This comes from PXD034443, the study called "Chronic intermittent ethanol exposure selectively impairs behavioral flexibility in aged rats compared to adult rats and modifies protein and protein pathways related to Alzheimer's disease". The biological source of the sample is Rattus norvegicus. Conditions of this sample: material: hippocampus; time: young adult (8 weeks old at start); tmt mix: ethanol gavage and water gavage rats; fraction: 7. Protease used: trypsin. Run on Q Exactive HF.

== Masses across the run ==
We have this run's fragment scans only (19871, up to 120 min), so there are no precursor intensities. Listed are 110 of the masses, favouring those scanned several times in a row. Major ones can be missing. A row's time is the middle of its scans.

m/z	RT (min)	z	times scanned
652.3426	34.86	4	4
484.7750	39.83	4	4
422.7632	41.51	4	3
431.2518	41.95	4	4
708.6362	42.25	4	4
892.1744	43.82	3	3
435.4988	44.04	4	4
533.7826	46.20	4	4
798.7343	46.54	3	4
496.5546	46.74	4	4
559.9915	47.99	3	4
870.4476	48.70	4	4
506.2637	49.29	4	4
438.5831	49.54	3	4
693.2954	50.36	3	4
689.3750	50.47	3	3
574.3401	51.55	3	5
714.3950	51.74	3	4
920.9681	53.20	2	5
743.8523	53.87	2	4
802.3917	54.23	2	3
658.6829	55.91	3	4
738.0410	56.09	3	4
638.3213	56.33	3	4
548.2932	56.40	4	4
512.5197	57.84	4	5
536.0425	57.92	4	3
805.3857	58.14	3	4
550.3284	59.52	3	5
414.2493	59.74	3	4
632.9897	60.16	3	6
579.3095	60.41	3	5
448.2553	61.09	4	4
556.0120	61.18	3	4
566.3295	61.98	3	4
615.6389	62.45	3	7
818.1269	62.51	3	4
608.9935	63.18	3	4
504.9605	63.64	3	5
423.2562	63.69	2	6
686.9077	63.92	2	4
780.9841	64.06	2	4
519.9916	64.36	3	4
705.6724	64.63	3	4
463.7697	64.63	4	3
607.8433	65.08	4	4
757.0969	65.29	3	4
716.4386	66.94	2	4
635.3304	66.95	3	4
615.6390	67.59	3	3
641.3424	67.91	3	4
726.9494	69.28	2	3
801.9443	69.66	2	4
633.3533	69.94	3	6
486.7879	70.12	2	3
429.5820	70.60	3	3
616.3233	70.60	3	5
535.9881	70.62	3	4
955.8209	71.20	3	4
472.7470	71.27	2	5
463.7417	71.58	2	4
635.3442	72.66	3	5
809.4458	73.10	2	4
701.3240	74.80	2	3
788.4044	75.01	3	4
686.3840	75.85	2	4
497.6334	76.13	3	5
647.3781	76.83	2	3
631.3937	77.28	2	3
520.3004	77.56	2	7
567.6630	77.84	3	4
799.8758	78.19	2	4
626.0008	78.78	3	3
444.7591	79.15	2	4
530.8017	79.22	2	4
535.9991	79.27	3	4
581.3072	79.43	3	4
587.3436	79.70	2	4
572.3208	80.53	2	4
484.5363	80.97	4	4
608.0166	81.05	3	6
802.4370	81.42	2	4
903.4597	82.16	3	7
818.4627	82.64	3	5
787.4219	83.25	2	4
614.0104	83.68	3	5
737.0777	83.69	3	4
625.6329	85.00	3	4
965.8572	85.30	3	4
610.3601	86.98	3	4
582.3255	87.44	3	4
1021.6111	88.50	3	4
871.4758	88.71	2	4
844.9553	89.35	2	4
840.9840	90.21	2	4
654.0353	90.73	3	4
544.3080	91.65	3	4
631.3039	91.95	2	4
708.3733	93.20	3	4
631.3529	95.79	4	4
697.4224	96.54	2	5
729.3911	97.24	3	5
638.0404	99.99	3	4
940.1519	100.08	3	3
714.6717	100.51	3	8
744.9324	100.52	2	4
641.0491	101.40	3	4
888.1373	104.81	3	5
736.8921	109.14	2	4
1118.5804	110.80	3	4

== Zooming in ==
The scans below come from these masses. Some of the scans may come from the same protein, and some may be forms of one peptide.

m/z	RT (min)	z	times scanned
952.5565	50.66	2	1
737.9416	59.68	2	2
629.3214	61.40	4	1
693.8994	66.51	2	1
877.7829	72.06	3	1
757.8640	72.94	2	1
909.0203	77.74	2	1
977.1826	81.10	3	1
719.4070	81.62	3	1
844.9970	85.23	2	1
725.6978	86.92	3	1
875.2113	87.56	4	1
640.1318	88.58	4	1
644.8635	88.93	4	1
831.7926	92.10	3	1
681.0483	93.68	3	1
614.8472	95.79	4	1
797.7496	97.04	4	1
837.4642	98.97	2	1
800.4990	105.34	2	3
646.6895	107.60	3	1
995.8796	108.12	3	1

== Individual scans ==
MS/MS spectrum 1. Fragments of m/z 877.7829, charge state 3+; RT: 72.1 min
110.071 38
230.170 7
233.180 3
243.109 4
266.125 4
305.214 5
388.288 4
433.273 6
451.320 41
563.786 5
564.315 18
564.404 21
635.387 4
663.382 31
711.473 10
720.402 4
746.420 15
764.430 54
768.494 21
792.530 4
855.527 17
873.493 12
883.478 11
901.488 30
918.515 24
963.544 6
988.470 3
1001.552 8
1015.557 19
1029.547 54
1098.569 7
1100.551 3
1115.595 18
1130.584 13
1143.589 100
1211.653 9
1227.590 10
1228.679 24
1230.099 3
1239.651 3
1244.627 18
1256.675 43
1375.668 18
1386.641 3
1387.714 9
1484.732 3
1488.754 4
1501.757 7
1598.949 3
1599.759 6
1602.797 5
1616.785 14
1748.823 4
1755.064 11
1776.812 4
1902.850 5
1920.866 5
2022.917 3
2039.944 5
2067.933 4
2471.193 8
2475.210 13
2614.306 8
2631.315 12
Explained peaks: 110.07 is imm(H), 243.11 is QN internal, 266.13 is HQ internal, 305.21 is whole tag, 433.27 is b2, 451.32 is y1, 563.79 is b8-NH3(2+), 564.32 is b3, 564.40 is y2, 635.39 is a4, 663.38 is b4, 711.47 is y3, 746.42 is b5-H2O, 764.43 is b5, 768.49 is y4, 855.53 is y5, 873.49 is a6, 883.48 is b6-H2O, 901.49 is b6, 1001.55 is a7, 1015.56 is y6, 1029.55 is b7, 1115.60 is a8, 1130.58 is y7, 1143.59 is b8, 1227.59 is y8-NH3, 1228.68 is a9, 1239.65 is b9-NH3, 1244.63 is y8, 1256.68 is b9, 1375.67 is y9, 1387.71 is b10, 1484.73 is b11-NH3, 1488.75 is y10, 1501.76 is b11, 1599.76 is b12-NH3, 1602.80 is y11, 1616.79 is b12, 1748.82 is a13, 1776.81 is b13, 1902.85 is b15-H2O, 1920.87 is b15, 2039.94 is a16, 2067.93 is b16
Interpretation: [+304.2071]-GAMVTHQNIMNDC[+57.0215]SGFIK[+304.2071]
Confidence: almost certain, 99%

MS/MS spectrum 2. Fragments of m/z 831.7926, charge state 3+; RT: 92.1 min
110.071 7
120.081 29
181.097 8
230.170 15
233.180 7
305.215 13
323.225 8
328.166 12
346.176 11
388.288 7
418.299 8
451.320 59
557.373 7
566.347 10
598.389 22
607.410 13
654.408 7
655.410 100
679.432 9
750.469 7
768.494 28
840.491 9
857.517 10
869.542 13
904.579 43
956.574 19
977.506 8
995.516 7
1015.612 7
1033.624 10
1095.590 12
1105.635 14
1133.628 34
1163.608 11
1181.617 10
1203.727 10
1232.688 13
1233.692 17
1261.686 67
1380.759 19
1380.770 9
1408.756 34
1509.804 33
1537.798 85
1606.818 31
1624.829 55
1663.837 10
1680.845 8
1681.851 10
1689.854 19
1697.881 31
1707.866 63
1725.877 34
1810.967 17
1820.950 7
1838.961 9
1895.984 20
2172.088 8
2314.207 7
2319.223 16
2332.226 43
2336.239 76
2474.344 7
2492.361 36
Explained peaks: 120.08 is imm(F), 305.22 is whole tag, 418.30 is b1, 451.32 is y1, 557.37 is b2-NH3, 598.39 is y2, 655.41 is y3, 768.49 is y4, 840.49 is b5-NH3, 857.52 is b5, 869.54 is y5, 956.57 is y6, 1105.64 is a7, 1133.63 is b7, 1232.69 is y8, 1233.69 is a8, 1261.69 is b8, 1380.76 is a9, 1408.76 is b9, 1509.80 is a10, 1537.80 is b10, 1606.82 is b11-H2O, 1624.83 is b11, 1697.88 is a12, 1707.87 is b12-H2O, 1725.88 is b12, 1810.97 is a13, 1820.95 is b13-H2O, 1838.96 is b13, 1895.98 is b14
Interpretation: [+304.2071]-IRPGEFEQFESTIGFK[+304.2071]
Confidence: almost certain, 99%

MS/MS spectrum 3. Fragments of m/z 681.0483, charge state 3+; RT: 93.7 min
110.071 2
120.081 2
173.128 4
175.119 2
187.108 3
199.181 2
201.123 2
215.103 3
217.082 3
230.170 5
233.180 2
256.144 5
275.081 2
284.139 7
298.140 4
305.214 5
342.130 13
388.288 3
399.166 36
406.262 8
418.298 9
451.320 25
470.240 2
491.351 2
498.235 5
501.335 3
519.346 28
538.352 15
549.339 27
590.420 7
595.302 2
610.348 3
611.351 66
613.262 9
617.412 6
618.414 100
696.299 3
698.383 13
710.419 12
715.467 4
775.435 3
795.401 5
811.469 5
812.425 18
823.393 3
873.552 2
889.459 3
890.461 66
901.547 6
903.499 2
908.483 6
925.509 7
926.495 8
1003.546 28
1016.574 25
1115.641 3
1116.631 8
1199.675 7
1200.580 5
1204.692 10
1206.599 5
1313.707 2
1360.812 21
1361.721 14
Explained peaks: 173.13 is TV-CO internal, 187.11 is DV-CO internal, 201.12 is TV internal, 215.10 is DV internal, 217.08 is DT internal, 256.14 is PW-CO internal, 284.14 is PW internal, 305.21 is whole tag, 399.17 is PWD internal, 406.26 is b1, 451.32 is y1, 491.35 is a2, 498.24 is VPWD internal, 501.34 is b2-H2O, 519.35 is b2, 590.42 is a3, 611.35 is y2, 613.26 is PWDVD internal, 618.41 is b3, 710.42 is y3, 715.47 is b4, 811.47 is y4, 873.55 is a5, 901.55 is b5, 908.48 is y5-H2O, 926.50 is y5, 1016.57 is b6, 1115.64 is b7, 1313.71 is b9-H2O
Interpretation: [+304.2071]-TIVPWDVDTVC[+57.0215]K[+304.2071]
Confidence: almost certain, 99%

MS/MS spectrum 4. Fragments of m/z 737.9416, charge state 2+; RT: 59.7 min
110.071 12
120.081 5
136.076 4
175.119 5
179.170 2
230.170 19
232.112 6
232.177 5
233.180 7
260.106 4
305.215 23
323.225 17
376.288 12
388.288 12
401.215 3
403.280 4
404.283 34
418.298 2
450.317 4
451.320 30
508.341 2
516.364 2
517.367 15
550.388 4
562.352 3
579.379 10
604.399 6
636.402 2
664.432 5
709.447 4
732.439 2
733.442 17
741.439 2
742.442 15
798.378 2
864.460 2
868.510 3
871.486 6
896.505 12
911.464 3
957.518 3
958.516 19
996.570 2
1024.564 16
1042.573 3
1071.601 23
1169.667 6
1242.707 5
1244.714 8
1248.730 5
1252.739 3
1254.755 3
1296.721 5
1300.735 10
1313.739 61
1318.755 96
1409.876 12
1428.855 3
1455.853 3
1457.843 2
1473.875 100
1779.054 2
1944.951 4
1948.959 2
Explained peaks: 136.08 is imm(Y), 305.22 is whole tag, 376.29 is a1, 404.28 is b1, 451.32 is y1, 517.37 is b2, 562.35 is y2-NH3, 579.38 is y2, 604.40 is b3, 733.44 is b4, 742.44 is y3, 868.51 is a5, 871.49 is y4, 896.51 is b5, 958.52 is y5, 996.57 is a6, 1024.56 is b6, 1071.60 is y6
Interpretation: [+304.2071]-VISEYQK[+304.2071]
Confidence: almost certain, 99%

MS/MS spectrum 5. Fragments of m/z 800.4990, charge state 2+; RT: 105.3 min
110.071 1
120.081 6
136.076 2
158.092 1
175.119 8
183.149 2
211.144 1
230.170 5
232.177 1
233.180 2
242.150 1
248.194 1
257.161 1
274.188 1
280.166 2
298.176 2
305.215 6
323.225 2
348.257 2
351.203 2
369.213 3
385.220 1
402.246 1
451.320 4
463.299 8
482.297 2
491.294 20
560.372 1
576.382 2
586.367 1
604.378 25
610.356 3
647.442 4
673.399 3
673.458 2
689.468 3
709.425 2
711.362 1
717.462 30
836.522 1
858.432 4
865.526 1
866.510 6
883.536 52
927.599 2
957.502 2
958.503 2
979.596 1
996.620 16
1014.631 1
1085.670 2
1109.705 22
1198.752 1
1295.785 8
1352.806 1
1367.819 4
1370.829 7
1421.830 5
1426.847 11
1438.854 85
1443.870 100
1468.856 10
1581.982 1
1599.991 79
Explained peaks: 158.09 is y1-NH3, 175.12 is y1, 257.16 is y2-NH3, 274.19 is y2, 280.17 is PIS-H2O internal, 298.18 is PIS internal, 305.22 is whole tag, 369.21 is PISA internal, 385.22 is y3-NH3, 402.25 is y3, 463.30 is a1, 482.30 is PISAL internal, 491.29 is b1, 576.38 is a2, 586.37 is y5, 604.38 is b2, 610.36 is PISALQ internal, 673.40 is y6, 689.47 is a3, 717.46 is b3, 865.53 is y8-H2O, 866.51 is y8-NH3, 883.54 is y8, 927.60 is b5, 979.60 is y9-NH3, 996.62 is y9, 1014.63 is b6, 1085.67 is b7, 1109.71 is y10, 1198.75 is b8, 1599.99 is precursor
Interpretation: [+304.2071]-WLIPISALQVR
Confidence: almost certain, 99%

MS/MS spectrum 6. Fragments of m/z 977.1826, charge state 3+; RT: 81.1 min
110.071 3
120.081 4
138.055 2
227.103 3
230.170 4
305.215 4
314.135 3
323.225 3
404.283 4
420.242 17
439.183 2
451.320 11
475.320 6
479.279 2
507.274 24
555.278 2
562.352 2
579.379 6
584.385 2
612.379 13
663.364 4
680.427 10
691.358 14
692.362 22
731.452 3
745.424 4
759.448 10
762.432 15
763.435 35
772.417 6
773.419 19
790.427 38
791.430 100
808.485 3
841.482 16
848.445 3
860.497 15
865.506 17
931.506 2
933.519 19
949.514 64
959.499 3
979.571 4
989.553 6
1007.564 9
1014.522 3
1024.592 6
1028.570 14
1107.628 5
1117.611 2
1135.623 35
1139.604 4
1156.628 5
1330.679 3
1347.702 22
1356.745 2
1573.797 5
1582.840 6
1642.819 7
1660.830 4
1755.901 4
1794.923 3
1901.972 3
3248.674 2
Explained peaks: 110.07 is imm(H), 120.08 is imm(F), 305.22 is whole tag, 314.14 is PES internal, 404.28 is b1, 439.18 is PDPE internal, 451.32 is y1, 475.32 is b2, 555.28 is PESLQ internal, 562.35 is y2-NH3, 579.38 is y2, 584.39 is a3, 612.38 is b3, 680.43 is y3, 731.45 is a4, 759.45 is b4, 808.49 is y4, 860.50 is b5, 865.51 is y5, 979.57 is a6, 989.55 is b6-H2O, 1007.56 is b6, 1028.57 is y6, 1107.63 is a7, 1117.61 is b7-H2O, 1135.62 is b7, 1139.60 is y7-NH3, 1156.63 is y7, 1330.68 is b9-NH3, 1347.70 is b9, 1356.75 is y9, 1573.80 is b11, 1582.84 is y11, 1642.82 is b12-H2O, 1660.83 is b12, 1755.90 is b13-H2O, 1794.92 is y13, 1901.97 is b14
Interpretation: [+304.2071]-VAHFTFQPDPESLQYGQTQK[+304.2071]
Confidence: almost certain, 99%

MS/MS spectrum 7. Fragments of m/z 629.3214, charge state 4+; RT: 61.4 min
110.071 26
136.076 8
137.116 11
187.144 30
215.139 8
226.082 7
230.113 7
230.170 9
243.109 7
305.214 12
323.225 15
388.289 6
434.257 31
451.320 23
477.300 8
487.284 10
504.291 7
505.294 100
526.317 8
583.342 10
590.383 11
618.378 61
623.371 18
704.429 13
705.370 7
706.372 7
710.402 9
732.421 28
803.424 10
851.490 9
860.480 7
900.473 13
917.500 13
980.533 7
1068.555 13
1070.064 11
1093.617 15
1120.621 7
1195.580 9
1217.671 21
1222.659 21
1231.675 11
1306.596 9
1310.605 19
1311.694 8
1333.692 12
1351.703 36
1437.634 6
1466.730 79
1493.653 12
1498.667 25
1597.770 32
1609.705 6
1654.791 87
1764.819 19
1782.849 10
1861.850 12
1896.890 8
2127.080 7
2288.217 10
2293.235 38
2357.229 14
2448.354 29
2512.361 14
Explained peaks: 243.11 is NQ internal, 305.21 is whole tag, 434.26 is b1, 451.32 is y1, 477.30 is a2, 487.28 is b2-H2O, 505.29 is b2, 590.38 is a3, 618.38 is b3, 704.43 is a4, 732.42 is b4, 851.49 is y4, 860.48 is b5, 900.47 is b6-NH3, 917.50 is b6, 980.53 is y5, 1093.62 is y6, 1222.66 is y7, 1333.69 is y8-H2O, 1351.70 is y8, 1466.73 is y9, 1597.77 is y10, 1654.79 is y11, 1782.85 is y12, 1896.89 is y13
Interpretation: [+304.2071]-EAINQGMDEELERDEK[+304.2071]
Confidence: almost certain, 99%

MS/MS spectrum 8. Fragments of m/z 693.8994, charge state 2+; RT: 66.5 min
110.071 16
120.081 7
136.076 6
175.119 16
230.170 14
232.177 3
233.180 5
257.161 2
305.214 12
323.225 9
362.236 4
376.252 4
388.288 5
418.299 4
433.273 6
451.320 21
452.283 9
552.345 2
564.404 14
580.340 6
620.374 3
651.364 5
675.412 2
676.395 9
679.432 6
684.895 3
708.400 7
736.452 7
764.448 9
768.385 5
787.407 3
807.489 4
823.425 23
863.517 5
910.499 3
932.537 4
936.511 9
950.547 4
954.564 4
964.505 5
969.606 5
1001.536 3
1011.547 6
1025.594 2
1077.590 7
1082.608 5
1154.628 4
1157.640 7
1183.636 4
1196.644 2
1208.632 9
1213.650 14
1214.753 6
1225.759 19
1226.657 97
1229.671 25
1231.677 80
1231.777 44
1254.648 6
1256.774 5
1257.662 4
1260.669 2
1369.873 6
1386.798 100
Explained peaks: 136.08 is imm(Y), 175.12 is y1, 257.16 is y2-NH3, 305.21 is whole tag, 376.25 is b1, 651.36 is b4, 684.90 is precursor-H2O(2+), 736.45 is a5, 764.45 is b5, 863.52 is b6, 910.50 is y8, 932.54 is b7-H2O, 950.55 is b7, 1011.55 is y9, 1386.80 is precursor
Interpretation: [+304.2071]-ATSSLVSYVR
Confidence: highly likely, 90%
Probable second peptide in the scan: [+304.2071]-GAFQDLK[+304.2071]/2 at m/z 693.92, with 433.27 is b2, 451.32 is y1, 564.40 is y2, 580.34 is b3, 679.43 is y3, 708.40 is b4, 807.49 is y4, 823.43 is b5, 936.51 is b6, 954.56 is y5, 1025.59 is y6

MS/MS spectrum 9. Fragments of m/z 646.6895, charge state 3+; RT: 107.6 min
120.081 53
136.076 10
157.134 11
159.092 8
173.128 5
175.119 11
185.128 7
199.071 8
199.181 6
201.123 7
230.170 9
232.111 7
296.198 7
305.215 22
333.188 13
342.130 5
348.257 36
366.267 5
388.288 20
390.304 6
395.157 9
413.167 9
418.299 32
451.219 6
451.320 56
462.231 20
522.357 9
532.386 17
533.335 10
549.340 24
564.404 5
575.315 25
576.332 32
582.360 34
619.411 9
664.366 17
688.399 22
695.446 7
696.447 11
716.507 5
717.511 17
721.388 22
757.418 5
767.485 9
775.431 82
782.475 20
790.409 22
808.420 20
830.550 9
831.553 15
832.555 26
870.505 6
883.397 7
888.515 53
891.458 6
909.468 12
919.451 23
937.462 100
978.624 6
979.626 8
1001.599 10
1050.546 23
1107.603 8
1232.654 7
Explained peaks: 173.13 is LS-CO internal, 175.12 is y1, 201.12 is LS internal, 305.22 is whole tag, 333.19 is y3, 390.30 is a1, 418.30 is b1, 462.23 is y4, 549.34 is b2, 575.32 is y5, 664.37 is b3, 688.40 is y6, 721.39 is b4, 757.42 is y7-H2O, 775.43 is y7, 790.41 is b5-H2O, 808.42 is b5, 870.51 is y8-H2O, 888.52 is y8, 909.47 is a6, 919.45 is b6-H2O, 937.46 is b6, 1001.60 is y9, 1050.55 is b7, 1232.65 is b9-H2O
Interpretation: [+304.2071]-LMDGSEILSLLESAR
Confidence: almost certain, 99%

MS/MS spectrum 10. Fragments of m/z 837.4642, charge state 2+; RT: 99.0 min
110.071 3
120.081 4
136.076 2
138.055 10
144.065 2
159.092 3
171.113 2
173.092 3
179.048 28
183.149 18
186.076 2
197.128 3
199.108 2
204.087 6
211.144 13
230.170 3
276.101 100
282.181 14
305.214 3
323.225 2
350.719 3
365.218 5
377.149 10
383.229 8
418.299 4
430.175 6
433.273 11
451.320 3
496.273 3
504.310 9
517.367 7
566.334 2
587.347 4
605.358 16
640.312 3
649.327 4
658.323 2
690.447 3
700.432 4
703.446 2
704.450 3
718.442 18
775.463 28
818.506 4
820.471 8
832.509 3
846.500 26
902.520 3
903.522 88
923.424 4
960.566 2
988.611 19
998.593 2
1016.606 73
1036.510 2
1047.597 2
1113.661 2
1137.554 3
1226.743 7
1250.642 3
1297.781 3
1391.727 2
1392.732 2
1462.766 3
Explained peaks: 171.11 is LG internal, 173.09 is AT internal, 179.05 is y1, 183.15 is LP-CO internal, 199.11 is TP internal, 211.14 is LP internal, 276.10 is y2, 282.18 is PIA internal, 305.21 is whole tag, 377.15 is y3, 383.23 is PIAT internal, 430.18 is y4-H2O, 433.27 is b1, 504.31 is b2, 587.35 is b3-H2O, 605.36 is b3, 640.31 is y6-H2O, 658.32 is y6, 690.45 is a4, 700.43 is b4-H2O, 718.44 is b4, 775.46 is b5, 818.51 is a6, 846.50 is b6, 903.52 is b7, 988.61 is a8, 998.59 is b8-H2O, 1016.61 is b8, 1113.66 is b9, 1226.74 is b10, 1297.78 is b11
Interpretation: [+304.2071]-QATLGAGLPIATPC[+57.0215]
Confidence: almost certain, 99%

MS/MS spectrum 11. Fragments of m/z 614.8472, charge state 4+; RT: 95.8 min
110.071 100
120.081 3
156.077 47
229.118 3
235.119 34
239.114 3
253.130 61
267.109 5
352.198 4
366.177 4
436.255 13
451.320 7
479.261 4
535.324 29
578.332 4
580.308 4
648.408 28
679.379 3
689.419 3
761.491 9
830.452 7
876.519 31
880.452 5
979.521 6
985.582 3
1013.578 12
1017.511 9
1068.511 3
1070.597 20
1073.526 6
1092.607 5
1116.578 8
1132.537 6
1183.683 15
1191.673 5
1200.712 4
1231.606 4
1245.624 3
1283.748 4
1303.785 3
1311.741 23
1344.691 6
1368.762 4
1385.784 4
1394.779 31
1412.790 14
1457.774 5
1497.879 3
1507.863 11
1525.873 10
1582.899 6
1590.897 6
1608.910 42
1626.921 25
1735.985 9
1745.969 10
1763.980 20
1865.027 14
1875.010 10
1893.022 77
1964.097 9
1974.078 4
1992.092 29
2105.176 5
Explained peaks: 110.07 is imm(H), 156.08 is y1, 229.12 is ID internal, 235.12 is y2-H2O, 239.11 is TH internal, 253.13 is y2, 267.11 is HE internal, 352.20 is y3, 366.18 is IDH internal, 436.26 is b1, 479.26 is IIDH internal, 535.32 is b2, 648.41 is b3, 761.49 is b4, 830.45 is y7, 876.52 is b5, 985.58 is a6, 1013.58 is b6, 1070.60 is b7, 1183.68 is b8, 1283.75 is a9, 1311.74 is b9, 1368.76 is y12-H2O, 1394.78 is b10-H2O, 1412.79 is b10, 1497.88 is a11, 1507.86 is b11-H2O, 1525.87 is b11, 1608.91 is b12-H2O, 1626.92 is b12, 1735.99 is a13, 1745.97 is b13-H2O, 1763.98 is b13, 1865.03 is a14, 1875.01 is b14-H2O, 1893.02 is b14, 1964.10 is a15, 1974.08 is b15-H2O, 1992.09 is b15, 2105.18 is b16
Interpretation: [+304.2071]-MVIIDHGLQTLTHEVIVPH
Confidence: almost certain, 99%

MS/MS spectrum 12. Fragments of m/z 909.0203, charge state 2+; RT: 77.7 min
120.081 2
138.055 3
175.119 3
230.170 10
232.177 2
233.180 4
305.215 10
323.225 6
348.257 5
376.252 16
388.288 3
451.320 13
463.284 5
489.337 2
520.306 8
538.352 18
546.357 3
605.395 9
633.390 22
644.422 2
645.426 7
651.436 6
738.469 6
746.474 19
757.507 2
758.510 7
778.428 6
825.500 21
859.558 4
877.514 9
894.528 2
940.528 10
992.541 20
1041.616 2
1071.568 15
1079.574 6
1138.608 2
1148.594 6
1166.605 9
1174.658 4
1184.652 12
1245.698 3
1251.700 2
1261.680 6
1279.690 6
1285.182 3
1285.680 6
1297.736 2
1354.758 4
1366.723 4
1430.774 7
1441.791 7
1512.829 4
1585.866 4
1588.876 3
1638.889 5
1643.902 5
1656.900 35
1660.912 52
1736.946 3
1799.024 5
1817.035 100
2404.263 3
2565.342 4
Explained peaks: 305.22 is whole tag, 348.26 is a1, 376.25 is b1, 451.32 is y1, 463.28 is b2, 520.31 is b3, 538.35 is y2, 605.40 is a4, 633.39 is b4, 651.44 is y3, 738.47 is y4, 746.47 is b5, 825.50 is y5, 877.51 is b6, 940.53 is y6, 992.54 is b7, 1071.57 is y7, 1079.57 is b8, 1138.61 is a9, 1148.59 is b9-H2O, 1166.61 is b9, 1184.65 is y8, 1251.70 is a10, 1261.68 is b10-H2O, 1279.69 is b10, 1297.74 is y9, 1354.76 is y10, 1366.72 is b11, 1441.79 is y11, 1817.04 is precursor
Interpretation: [+304.2071]-ASGIIMDSSISK[+304.2071]
Confidence: almost certain, 99%

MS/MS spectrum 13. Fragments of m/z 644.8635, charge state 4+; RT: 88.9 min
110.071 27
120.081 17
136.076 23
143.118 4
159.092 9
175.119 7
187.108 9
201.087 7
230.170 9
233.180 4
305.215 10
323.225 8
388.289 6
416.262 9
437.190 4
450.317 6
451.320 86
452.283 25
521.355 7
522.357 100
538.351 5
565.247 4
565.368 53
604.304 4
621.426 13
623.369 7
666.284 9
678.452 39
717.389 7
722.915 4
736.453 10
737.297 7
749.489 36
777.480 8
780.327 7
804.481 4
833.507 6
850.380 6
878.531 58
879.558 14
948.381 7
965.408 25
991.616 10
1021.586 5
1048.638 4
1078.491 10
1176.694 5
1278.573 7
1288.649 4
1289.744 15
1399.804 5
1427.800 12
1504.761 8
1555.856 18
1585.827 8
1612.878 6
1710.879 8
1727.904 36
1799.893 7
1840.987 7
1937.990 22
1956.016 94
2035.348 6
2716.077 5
Explained peaks: 110.07 is imm(H), 120.08 is imm(F), 201.09 is AE internal, 305.22 is whole tag, 437.19 is GQNH internal, 451.32 is y1, 452.28 is b1, 522.36 is y2, 565.37 is b2, 621.43 is y3, 678.45 is b3, 736.45 is y4, 749.49 is b4, 878.53 is b5, 991.62 is b6, 1021.59 is y7, 1048.64 is b7, 1176.69 is b8, 1399.80 is a10, 1427.80 is b10, 1555.86 is b11, 1585.83 is y12, 1612.88 is b12, 1710.88 is b13-NH3, 1727.90 is b13, 1840.99 is b14, 1937.99 is b15-H2O, 1956.02 is b15
Interpretation: [+304.2071]-FIIAEIGQNHQGDLDVAK[+304.2071]
Confidence: almost certain, 99%

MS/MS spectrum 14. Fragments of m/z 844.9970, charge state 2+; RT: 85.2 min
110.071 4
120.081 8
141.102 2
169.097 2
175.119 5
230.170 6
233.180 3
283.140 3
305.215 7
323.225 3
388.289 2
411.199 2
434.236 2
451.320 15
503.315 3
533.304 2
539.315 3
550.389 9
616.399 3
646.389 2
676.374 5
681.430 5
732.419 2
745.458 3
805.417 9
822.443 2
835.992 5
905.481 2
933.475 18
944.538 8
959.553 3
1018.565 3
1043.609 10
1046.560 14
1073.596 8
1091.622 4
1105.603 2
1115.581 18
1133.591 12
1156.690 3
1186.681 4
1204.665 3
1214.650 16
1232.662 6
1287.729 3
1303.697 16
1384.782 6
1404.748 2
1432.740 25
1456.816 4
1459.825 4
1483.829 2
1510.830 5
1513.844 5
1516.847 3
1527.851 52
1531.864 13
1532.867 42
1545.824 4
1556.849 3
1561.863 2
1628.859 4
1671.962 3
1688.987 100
Explained peaks: 175.12 is y1, 305.22 is whole tag, 434.24 is y4, 503.32 is b2, 533.30 is y5, 616.40 is b3, 646.39 is y6, 745.46 is y7, 835.99 is precursor-H2O(2+), 944.54 is b6, 959.55 is y9, 1043.61 is b7, 1073.60 is y10, 1156.69 is b8, 1186.68 is y11, 1287.73 is y12, 1688.99 is precursor
Interpretation: [+304.2071]-PTLNDVVIVSATR
Confidence: highly likely, 90%

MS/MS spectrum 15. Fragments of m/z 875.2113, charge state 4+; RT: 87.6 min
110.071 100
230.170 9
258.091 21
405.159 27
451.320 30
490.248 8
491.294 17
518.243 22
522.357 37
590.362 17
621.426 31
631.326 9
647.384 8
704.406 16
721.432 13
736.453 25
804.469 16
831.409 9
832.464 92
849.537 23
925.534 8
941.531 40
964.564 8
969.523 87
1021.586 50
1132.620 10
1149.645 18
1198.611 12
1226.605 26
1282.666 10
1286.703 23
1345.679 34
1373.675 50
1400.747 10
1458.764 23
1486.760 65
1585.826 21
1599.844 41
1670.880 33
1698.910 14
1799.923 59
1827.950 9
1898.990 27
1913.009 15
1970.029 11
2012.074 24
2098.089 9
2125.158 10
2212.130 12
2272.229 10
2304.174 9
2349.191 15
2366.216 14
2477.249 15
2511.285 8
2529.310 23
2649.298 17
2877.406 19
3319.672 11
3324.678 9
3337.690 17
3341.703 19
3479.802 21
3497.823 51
Relative to scan 13, this peptide measures about 921.39 Da heavier. Recurring here: scan 13's y1, y2, y3, y4, y7 and y12. Shifted by that mass: scan 13's b1 to 1373.68 (b9 here), b2 to 1486.76 (b10 here), b3 to 1599.84 (b11 here), b4 to 1670.88 (b12 here), b5 to 1799.92 (b13 here).
Explained peaks: 110.07 is imm(H), 258.09 is PC[+57.0215] internal, 405.16 is PC[+57.0215]F internal, 451.32 is y1, 491.29 is b1, 518.24 is PC[+57.0215]FI internal, 522.36 is y2, 590.36 is b2, 621.43 is y3, 631.33 is PC[+57.0215]FII internal, 647.38 is b3, 704.41 is b4, 736.45 is y4, 804.47 is a5, 832.46 is b5, 849.54 is y5, 941.53 is a6, 964.56 is y6, 969.52 is b6, 1021.59 is y7, 1132.62 is y8-NH3, 1149.65 is y8, 1198.61 is a8, 1226.61 is b8, 1286.70 is y9, 1345.68 is a9, 1373.68 is b9, 1400.75 is y10, 1458.76 is a10, 1486.76 is b10, 1585.83 is y12, 1599.84 is b11, 1670.88 is b12, 1698.91 is y13, 1799.92 is b13, 1827.95 is y14, 1898.99 is y15, 1913.01 is b14, 1970.03 is b15, 2012.07 is y16, 2098.09 is b16, 2125.16 is y17, 2212.13 is b17, 2272.23 is y18, 2349.19 is b18, 2477.25 is b19, 2511.29 is y20-H2O, 2529.31 is y20, 2649.30 is b21, 2877.41 is b23, 3497.82 is precursor
Interpretation: [+304.2071]-WVGGQHPC[+57.0215]FIIAEIGQNHQGDLDVAK[+304.2071]
Confidence: almost certain, 99%

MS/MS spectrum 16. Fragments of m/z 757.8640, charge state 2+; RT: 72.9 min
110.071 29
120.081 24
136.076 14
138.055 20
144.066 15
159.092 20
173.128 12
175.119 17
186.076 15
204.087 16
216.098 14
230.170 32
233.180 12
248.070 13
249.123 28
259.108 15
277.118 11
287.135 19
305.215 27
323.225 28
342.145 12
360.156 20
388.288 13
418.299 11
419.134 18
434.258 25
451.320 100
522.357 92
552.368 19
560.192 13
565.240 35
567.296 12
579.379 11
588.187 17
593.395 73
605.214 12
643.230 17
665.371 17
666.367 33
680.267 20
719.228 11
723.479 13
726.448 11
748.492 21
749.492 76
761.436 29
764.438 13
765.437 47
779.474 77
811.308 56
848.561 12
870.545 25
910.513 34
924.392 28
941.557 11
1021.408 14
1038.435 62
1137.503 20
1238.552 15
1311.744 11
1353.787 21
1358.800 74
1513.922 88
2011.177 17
Explained peaks: 159.09 is imm(W), 248.07 is b2, 305.22 is whole tag, 419.13 is b4, 451.32 is y1, 522.36 is y2, 588.19 is b5-NH3, 593.40 is y3, 605.21 is b5, 719.23 is b6-NH3, 779.47 is y4, 910.51 is y5
Interpretation: C[+57.0215]SGNWMWAAK[+304.2071]
Confidence: almost certain, 99%

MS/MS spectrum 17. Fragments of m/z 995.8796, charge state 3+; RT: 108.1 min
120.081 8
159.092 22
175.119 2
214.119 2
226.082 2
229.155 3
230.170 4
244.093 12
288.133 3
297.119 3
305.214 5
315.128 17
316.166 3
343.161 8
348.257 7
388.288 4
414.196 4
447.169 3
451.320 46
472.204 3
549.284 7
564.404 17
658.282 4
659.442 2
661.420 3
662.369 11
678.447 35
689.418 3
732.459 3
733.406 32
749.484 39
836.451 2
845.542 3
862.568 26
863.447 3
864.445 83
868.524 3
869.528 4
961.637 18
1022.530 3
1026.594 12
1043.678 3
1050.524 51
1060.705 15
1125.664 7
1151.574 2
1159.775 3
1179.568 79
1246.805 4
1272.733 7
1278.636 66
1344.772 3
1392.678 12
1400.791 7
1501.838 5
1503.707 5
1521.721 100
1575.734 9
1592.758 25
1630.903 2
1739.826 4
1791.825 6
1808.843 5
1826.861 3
Explained peaks: 120.08 is imm(F), 159.09 is imm(W), 214.12 is VN internal, 226.08 is NE-H2O internal, 244.09 is NE internal, 297.12 is NEA-H2O internal, 305.21 is whole tag, 315.13 is NEA internal, 343.16 is EVN internal, 414.20 is VNEA internal, 447.17 is MWE internal, 451.32 is y1, 472.20 is EVNE internal, 549.28 is b2, 564.40 is y2, 661.42 is y3-NH3, 662.37 is b3, 678.45 is y3, 732.46 is y4-NH3, 733.41 is b4, 749.48 is y4, 836.45 is a5, 845.54 is y5-NH3, 862.57 is y5, 864.45 is b5, 961.64 is y6, 1022.53 is a6, 1043.68 is y7-NH3, 1050.52 is b6, 1060.71 is y7, 1151.57 is a7, 1159.78 is y8, 1179.57 is b7, 1246.81 is y9, 1278.64 is b8, 1392.68 is b9, 1503.71 is b10-H2O, 1521.72 is b10, 1575.73 is b11-NH3, 1592.76 is b11, 1739.83 is b12, 1808.84 is b13-H2O, 1826.86 is b13
Interpretation: [+304.2071]-EDIAMWEVNEAFSVVVLANIK[+304.2071]
Confidence: almost certain, 99%

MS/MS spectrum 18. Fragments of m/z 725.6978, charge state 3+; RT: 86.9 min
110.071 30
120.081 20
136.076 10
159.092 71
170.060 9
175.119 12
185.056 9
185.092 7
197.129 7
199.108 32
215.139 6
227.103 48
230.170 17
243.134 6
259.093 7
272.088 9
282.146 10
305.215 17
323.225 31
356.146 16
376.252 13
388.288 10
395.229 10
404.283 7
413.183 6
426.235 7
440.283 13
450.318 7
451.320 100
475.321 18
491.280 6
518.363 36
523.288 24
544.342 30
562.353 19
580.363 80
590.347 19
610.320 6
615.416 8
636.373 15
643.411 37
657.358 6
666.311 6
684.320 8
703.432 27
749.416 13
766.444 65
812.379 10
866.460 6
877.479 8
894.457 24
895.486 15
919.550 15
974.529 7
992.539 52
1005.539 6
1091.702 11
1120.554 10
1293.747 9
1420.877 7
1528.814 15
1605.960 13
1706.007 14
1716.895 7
Explained peaks: 159.09 is imm(W), 185.06 is b2-H2O, 272.09 is b3-H2O, 282.15 is SPP internal, 305.22 is whole tag, 356.15 is EEP internal, 395.23 is PPSL internal, 413.18 is PEW internal, 426.24 is PSLQ internal, 451.32 is y1, 523.29 is PPSLQ internal, 562.35 is y2-H2O, 580.36 is y2, 636.37 is PPSLQI internal, 666.31 is b7-H2O, 684.32 is b7, 749.42 is y3-NH3, 766.44 is y3, 812.38 is b8, 877.48 is y4-H2O, 895.49 is y4, 974.53 is y5-H2O, 992.54 is y5
Interpretation: DSSPPSLQIEEPEWEK[+304.2071]
Confidence: highly likely, 90%

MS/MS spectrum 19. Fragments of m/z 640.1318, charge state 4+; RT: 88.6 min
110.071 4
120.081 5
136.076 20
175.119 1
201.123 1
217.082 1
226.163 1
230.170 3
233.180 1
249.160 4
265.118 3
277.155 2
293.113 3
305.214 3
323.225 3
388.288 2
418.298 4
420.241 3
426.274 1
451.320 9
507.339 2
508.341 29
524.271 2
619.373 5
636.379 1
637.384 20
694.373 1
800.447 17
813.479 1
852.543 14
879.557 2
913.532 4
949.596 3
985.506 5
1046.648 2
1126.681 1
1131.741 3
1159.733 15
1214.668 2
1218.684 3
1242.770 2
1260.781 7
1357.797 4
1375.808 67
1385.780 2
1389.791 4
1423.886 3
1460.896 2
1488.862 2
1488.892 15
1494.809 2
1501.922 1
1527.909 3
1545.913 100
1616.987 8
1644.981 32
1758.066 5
Explained peaks: 136.08 is imm(Y), 217.08 is TD internal, 226.16 is y1(2+), 249.16 is LY-CO internal, 265.12 is YE-CO internal, 277.16 is LY internal, 293.11 is YE internal, 305.21 is whole tag, 420.24 is b1, 451.32 is y1, 508.34 is y2, 524.27 is PPLTD internal, 619.37 is y3-H2O, 637.38 is y3, 800.45 is y4, 852.54 is b2, 913.53 is y5, 949.60 is b3, 1046.65 is b4, 1131.74 is a5, 1159.73 is b5, 1242.77 is b6-H2O, 1260.78 is b6, 1357.80 is b7-H2O, 1375.81 is b7, 1460.90 is a8, 1488.89 is b8, 1527.91 is b9-H2O, 1545.91 is b9, 1616.99 is a10, 1644.98 is b10, 1758.07 is b11
Interpretation: [+304.2071]-DK[+304.2071]PPLTDIGVLYEGK[+304.2071]
Confidence: almost certain, 99%

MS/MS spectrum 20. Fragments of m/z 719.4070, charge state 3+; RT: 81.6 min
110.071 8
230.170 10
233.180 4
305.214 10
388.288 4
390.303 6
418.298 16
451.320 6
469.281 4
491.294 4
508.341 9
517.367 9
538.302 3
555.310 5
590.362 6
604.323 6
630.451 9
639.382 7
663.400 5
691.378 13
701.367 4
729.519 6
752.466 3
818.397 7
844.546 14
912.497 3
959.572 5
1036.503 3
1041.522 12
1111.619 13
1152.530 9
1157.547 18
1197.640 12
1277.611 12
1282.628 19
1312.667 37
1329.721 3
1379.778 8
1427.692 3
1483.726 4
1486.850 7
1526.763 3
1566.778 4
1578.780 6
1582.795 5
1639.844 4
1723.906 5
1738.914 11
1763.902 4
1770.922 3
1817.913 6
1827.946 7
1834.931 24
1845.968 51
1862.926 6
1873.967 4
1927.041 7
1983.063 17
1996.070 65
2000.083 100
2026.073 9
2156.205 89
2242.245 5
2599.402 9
Explained peaks: 305.21 is whole tag, 390.30 is a1, 418.30 is b1, 451.32 is y1, 508.34 is y2, 517.37 is b2, 630.45 is b3, 639.38 is y3, 729.52 is b4, 752.47 is y4, 844.55 is b5, 912.50 is y5, 959.57 is b6, 1197.64 is y7, 1312.67 is y8, 1427.69 is y9, 1526.76 is y10, 1639.84 is y11, 1738.91 is y12, 2156.21 is precursor
Interpretation: [+304.2071]-IVLVDDREC[+57.0215]LMGK[+304.2071]
Confidence: almost certain, 99%

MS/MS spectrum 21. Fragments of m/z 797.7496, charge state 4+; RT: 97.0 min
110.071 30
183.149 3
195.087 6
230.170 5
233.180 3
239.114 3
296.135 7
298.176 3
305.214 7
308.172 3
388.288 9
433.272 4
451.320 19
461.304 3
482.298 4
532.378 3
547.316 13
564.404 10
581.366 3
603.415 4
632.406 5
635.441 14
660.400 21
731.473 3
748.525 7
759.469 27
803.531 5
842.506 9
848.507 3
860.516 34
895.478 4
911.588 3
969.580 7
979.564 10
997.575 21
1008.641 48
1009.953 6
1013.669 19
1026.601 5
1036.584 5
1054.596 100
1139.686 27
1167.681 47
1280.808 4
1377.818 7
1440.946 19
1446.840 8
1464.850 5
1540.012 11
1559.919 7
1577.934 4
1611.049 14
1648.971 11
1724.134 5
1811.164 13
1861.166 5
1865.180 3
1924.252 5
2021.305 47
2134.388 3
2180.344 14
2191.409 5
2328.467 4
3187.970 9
Explained peaks: 110.07 is imm(H), 195.09 is HG internal, 239.11 is TH internal, 296.14 is THG internal, 298.18 is PLS internal, 305.21 is whole tag, 308.17 is HGL internal, 433.27 is b1, 451.32 is y1, 482.30 is PLSLA internal, 532.38 is VK[+304.2071] internal, 547.32 is b2, 564.40 is y2, 581.37 is PLSLAV internal, 603.42 is AVK[+304.2071] internal, 632.41 is a3, 635.44 is y3, 660.40 is b3, 731.47 is a4, 748.53 is y4, 759.47 is b4, 842.51 is b5-H2O, 860.52 is b5, 911.59 is y5, 969.58 is a6, 979.56 is b6-H2O, 997.58 is b6, 1008.64 is y6, 1026.60 is a7, 1036.58 is b7-H2O, 1054.60 is b7, 1139.69 is a8, 1167.68 is b8, 1377.82 is b10, 1440.95 is y7, 1446.84 is b11-H2O, 1464.85 is b11, 1540.01 is y8, 1559.92 is b12-H2O, 1577.93 is b12, 1611.05 is y9, 1648.97 is b13, 1724.13 is y10, 1811.16 is y11, 1924.25 is y12, 2021.31 is y13, 2134.39 is y14, 2180.34 is b15, 2191.41 is y15, 2328.47 is y16, 3187.97 is precursor
Interpretation: [+304.2071]-QNLVTHGLPLSLAVK[+304.2071]PYLALK[+304.2071]
Confidence: almost certain, 99%

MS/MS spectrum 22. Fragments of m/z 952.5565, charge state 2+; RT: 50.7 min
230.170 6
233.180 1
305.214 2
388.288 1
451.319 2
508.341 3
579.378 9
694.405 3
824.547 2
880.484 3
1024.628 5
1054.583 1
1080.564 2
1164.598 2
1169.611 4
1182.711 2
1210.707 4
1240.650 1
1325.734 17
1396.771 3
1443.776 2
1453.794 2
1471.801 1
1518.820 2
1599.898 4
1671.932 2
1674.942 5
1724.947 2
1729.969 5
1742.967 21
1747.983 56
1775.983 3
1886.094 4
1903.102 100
Explained peaks: 305.21 is whole tag, 451.32 is y1, 508.34 is y2, 579.38 is y3, 694.41 is y4, 824.55 is b2, 880.48 is y5, 1024.63 is b4, 1080.56 is y7, 1182.71 is a5, 1210.71 is b5, 1325.73 is b6, 1396.77 is b7, 1453.79 is b8
Interpretation: [+304.2071]-SK[+304.2071]EAWDAGK[+304.2071]
Confidence: almost certain, 99%

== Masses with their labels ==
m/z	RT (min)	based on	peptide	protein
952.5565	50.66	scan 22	[+304.2071]-SK[+304.2071]EAWDAGK[+304.2071]	Acat1
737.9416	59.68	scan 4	[+304.2071]-VISEYQK[+304.2071]	Nans
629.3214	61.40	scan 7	[+304.2071]-EAINQGMDEELERDEK[+304.2071]	Pdhb
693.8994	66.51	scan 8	[+304.2071]-ATSSLVSYVR	Fam234b
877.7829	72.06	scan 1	[+304.2071]-GAMVTHQNIMNDC[+57.0215]SGFIK[+304.2071]	Acsl1
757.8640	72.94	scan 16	C[+57.0215]SGNWMWAAK[+304.2071]	Pfas
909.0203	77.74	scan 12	[+304.2071]-ASGIIMDSSISK[+304.2071]	Stx1a
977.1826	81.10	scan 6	[+304.2071]-VAHFTFQPDPESLQYGQTQK[+304.2071]	Bckdhb
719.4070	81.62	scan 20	[+304.2071]-IVLVDDREC[+57.0215]LMGK[+304.2071]	Pfas
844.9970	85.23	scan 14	[+304.2071]-PTLNDVVIVSATR	Acat1
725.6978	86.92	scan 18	DSSPPSLQIEEPEWEK[+304.2071]	Fam234b
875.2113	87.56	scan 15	[+304.2071]-WVGGQHPC[+57.0215]FIIAEIGQNHQGDLDVAK[+304.2071]	Nans
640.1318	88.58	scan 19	[+304.2071]-DK[+304.2071]PPLTDIGVLYEGK[+304.2071]	Dennd4c
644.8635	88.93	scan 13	[+304.2071]-FIIAEIGQNHQGDLDVAK[+304.2071]	Nans
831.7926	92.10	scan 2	[+304.2071]-IRPGEFEQFESTIGFK[+304.2071]	Epb41l3
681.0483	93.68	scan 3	[+304.2071]-TIVPWDVDTVC[+57.0215]K[+304.2071]	Bckdhb
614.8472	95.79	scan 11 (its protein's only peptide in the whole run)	[+304.2071]-MVIIDHGLQTLTHEVIVPH	Arvcf (rests on one peptide)
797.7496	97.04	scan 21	[+304.2071]-QNLVTHGLPLSLAVK[+304.2071]PYLALK[+304.2071]	Pmch
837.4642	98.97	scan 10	[+304.2071]-QATLGAGLPIATPC[+57.0215]	Acat1
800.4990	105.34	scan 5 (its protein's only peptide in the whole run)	[+304.2071]-WLIPISALQVR	Tiam2 (rests on one peptide)
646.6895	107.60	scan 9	[+304.2071]-LMDGSEILSLLESAR	Epb41l3
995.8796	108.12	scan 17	[+304.2071]-EDIAMWEVNEAFSVVVLANIK[+304.2071]	Acat1

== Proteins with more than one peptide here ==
- Scans 2 and 9: 2 peptides of Erythrocyte membrane protein band 4.1-like 3 (Epb41l3, A6KF70). These scans cover residues 354-369 and 808-822 of its 1105 residues.
- Scans 3 and 6: 2 peptides of 2-oxoisovalerate dehydrogenase subunit beta, mitochondrial (Bckdhb, P35738). These scans cover residues 49-68 and 304-315 of its 390 residues.
- Scans 4, 13 and 15: 3 peptides of N-acetylneuraminate-9-phosphate synthase (Nans, A0A8I6GKW3). These scans cover residues 12-37 and 199-205 of its 363 residues.
- Scans 8 and 18: 2 peptides of Protein FAM234B (Fam234b, D3ZWJ9). These scans cover residues 95-104 and 354-369 of its 624 residues.
- Scans 10, 14, 17 and 22: 4 peptides of Acetyl-CoA acetyltransferase, mitochondrial (Acat1, P17764). These scans cover residues 34-46, 103-116, 219-227 and 342-362 of its 424 residues.
- Scans 16 and 20: 2 peptides of Phosphoribosylformylglycinamidine synthase (Pfas, D4AB17). These scans cover residues 598-610 and 763-772 of its 1337 residues.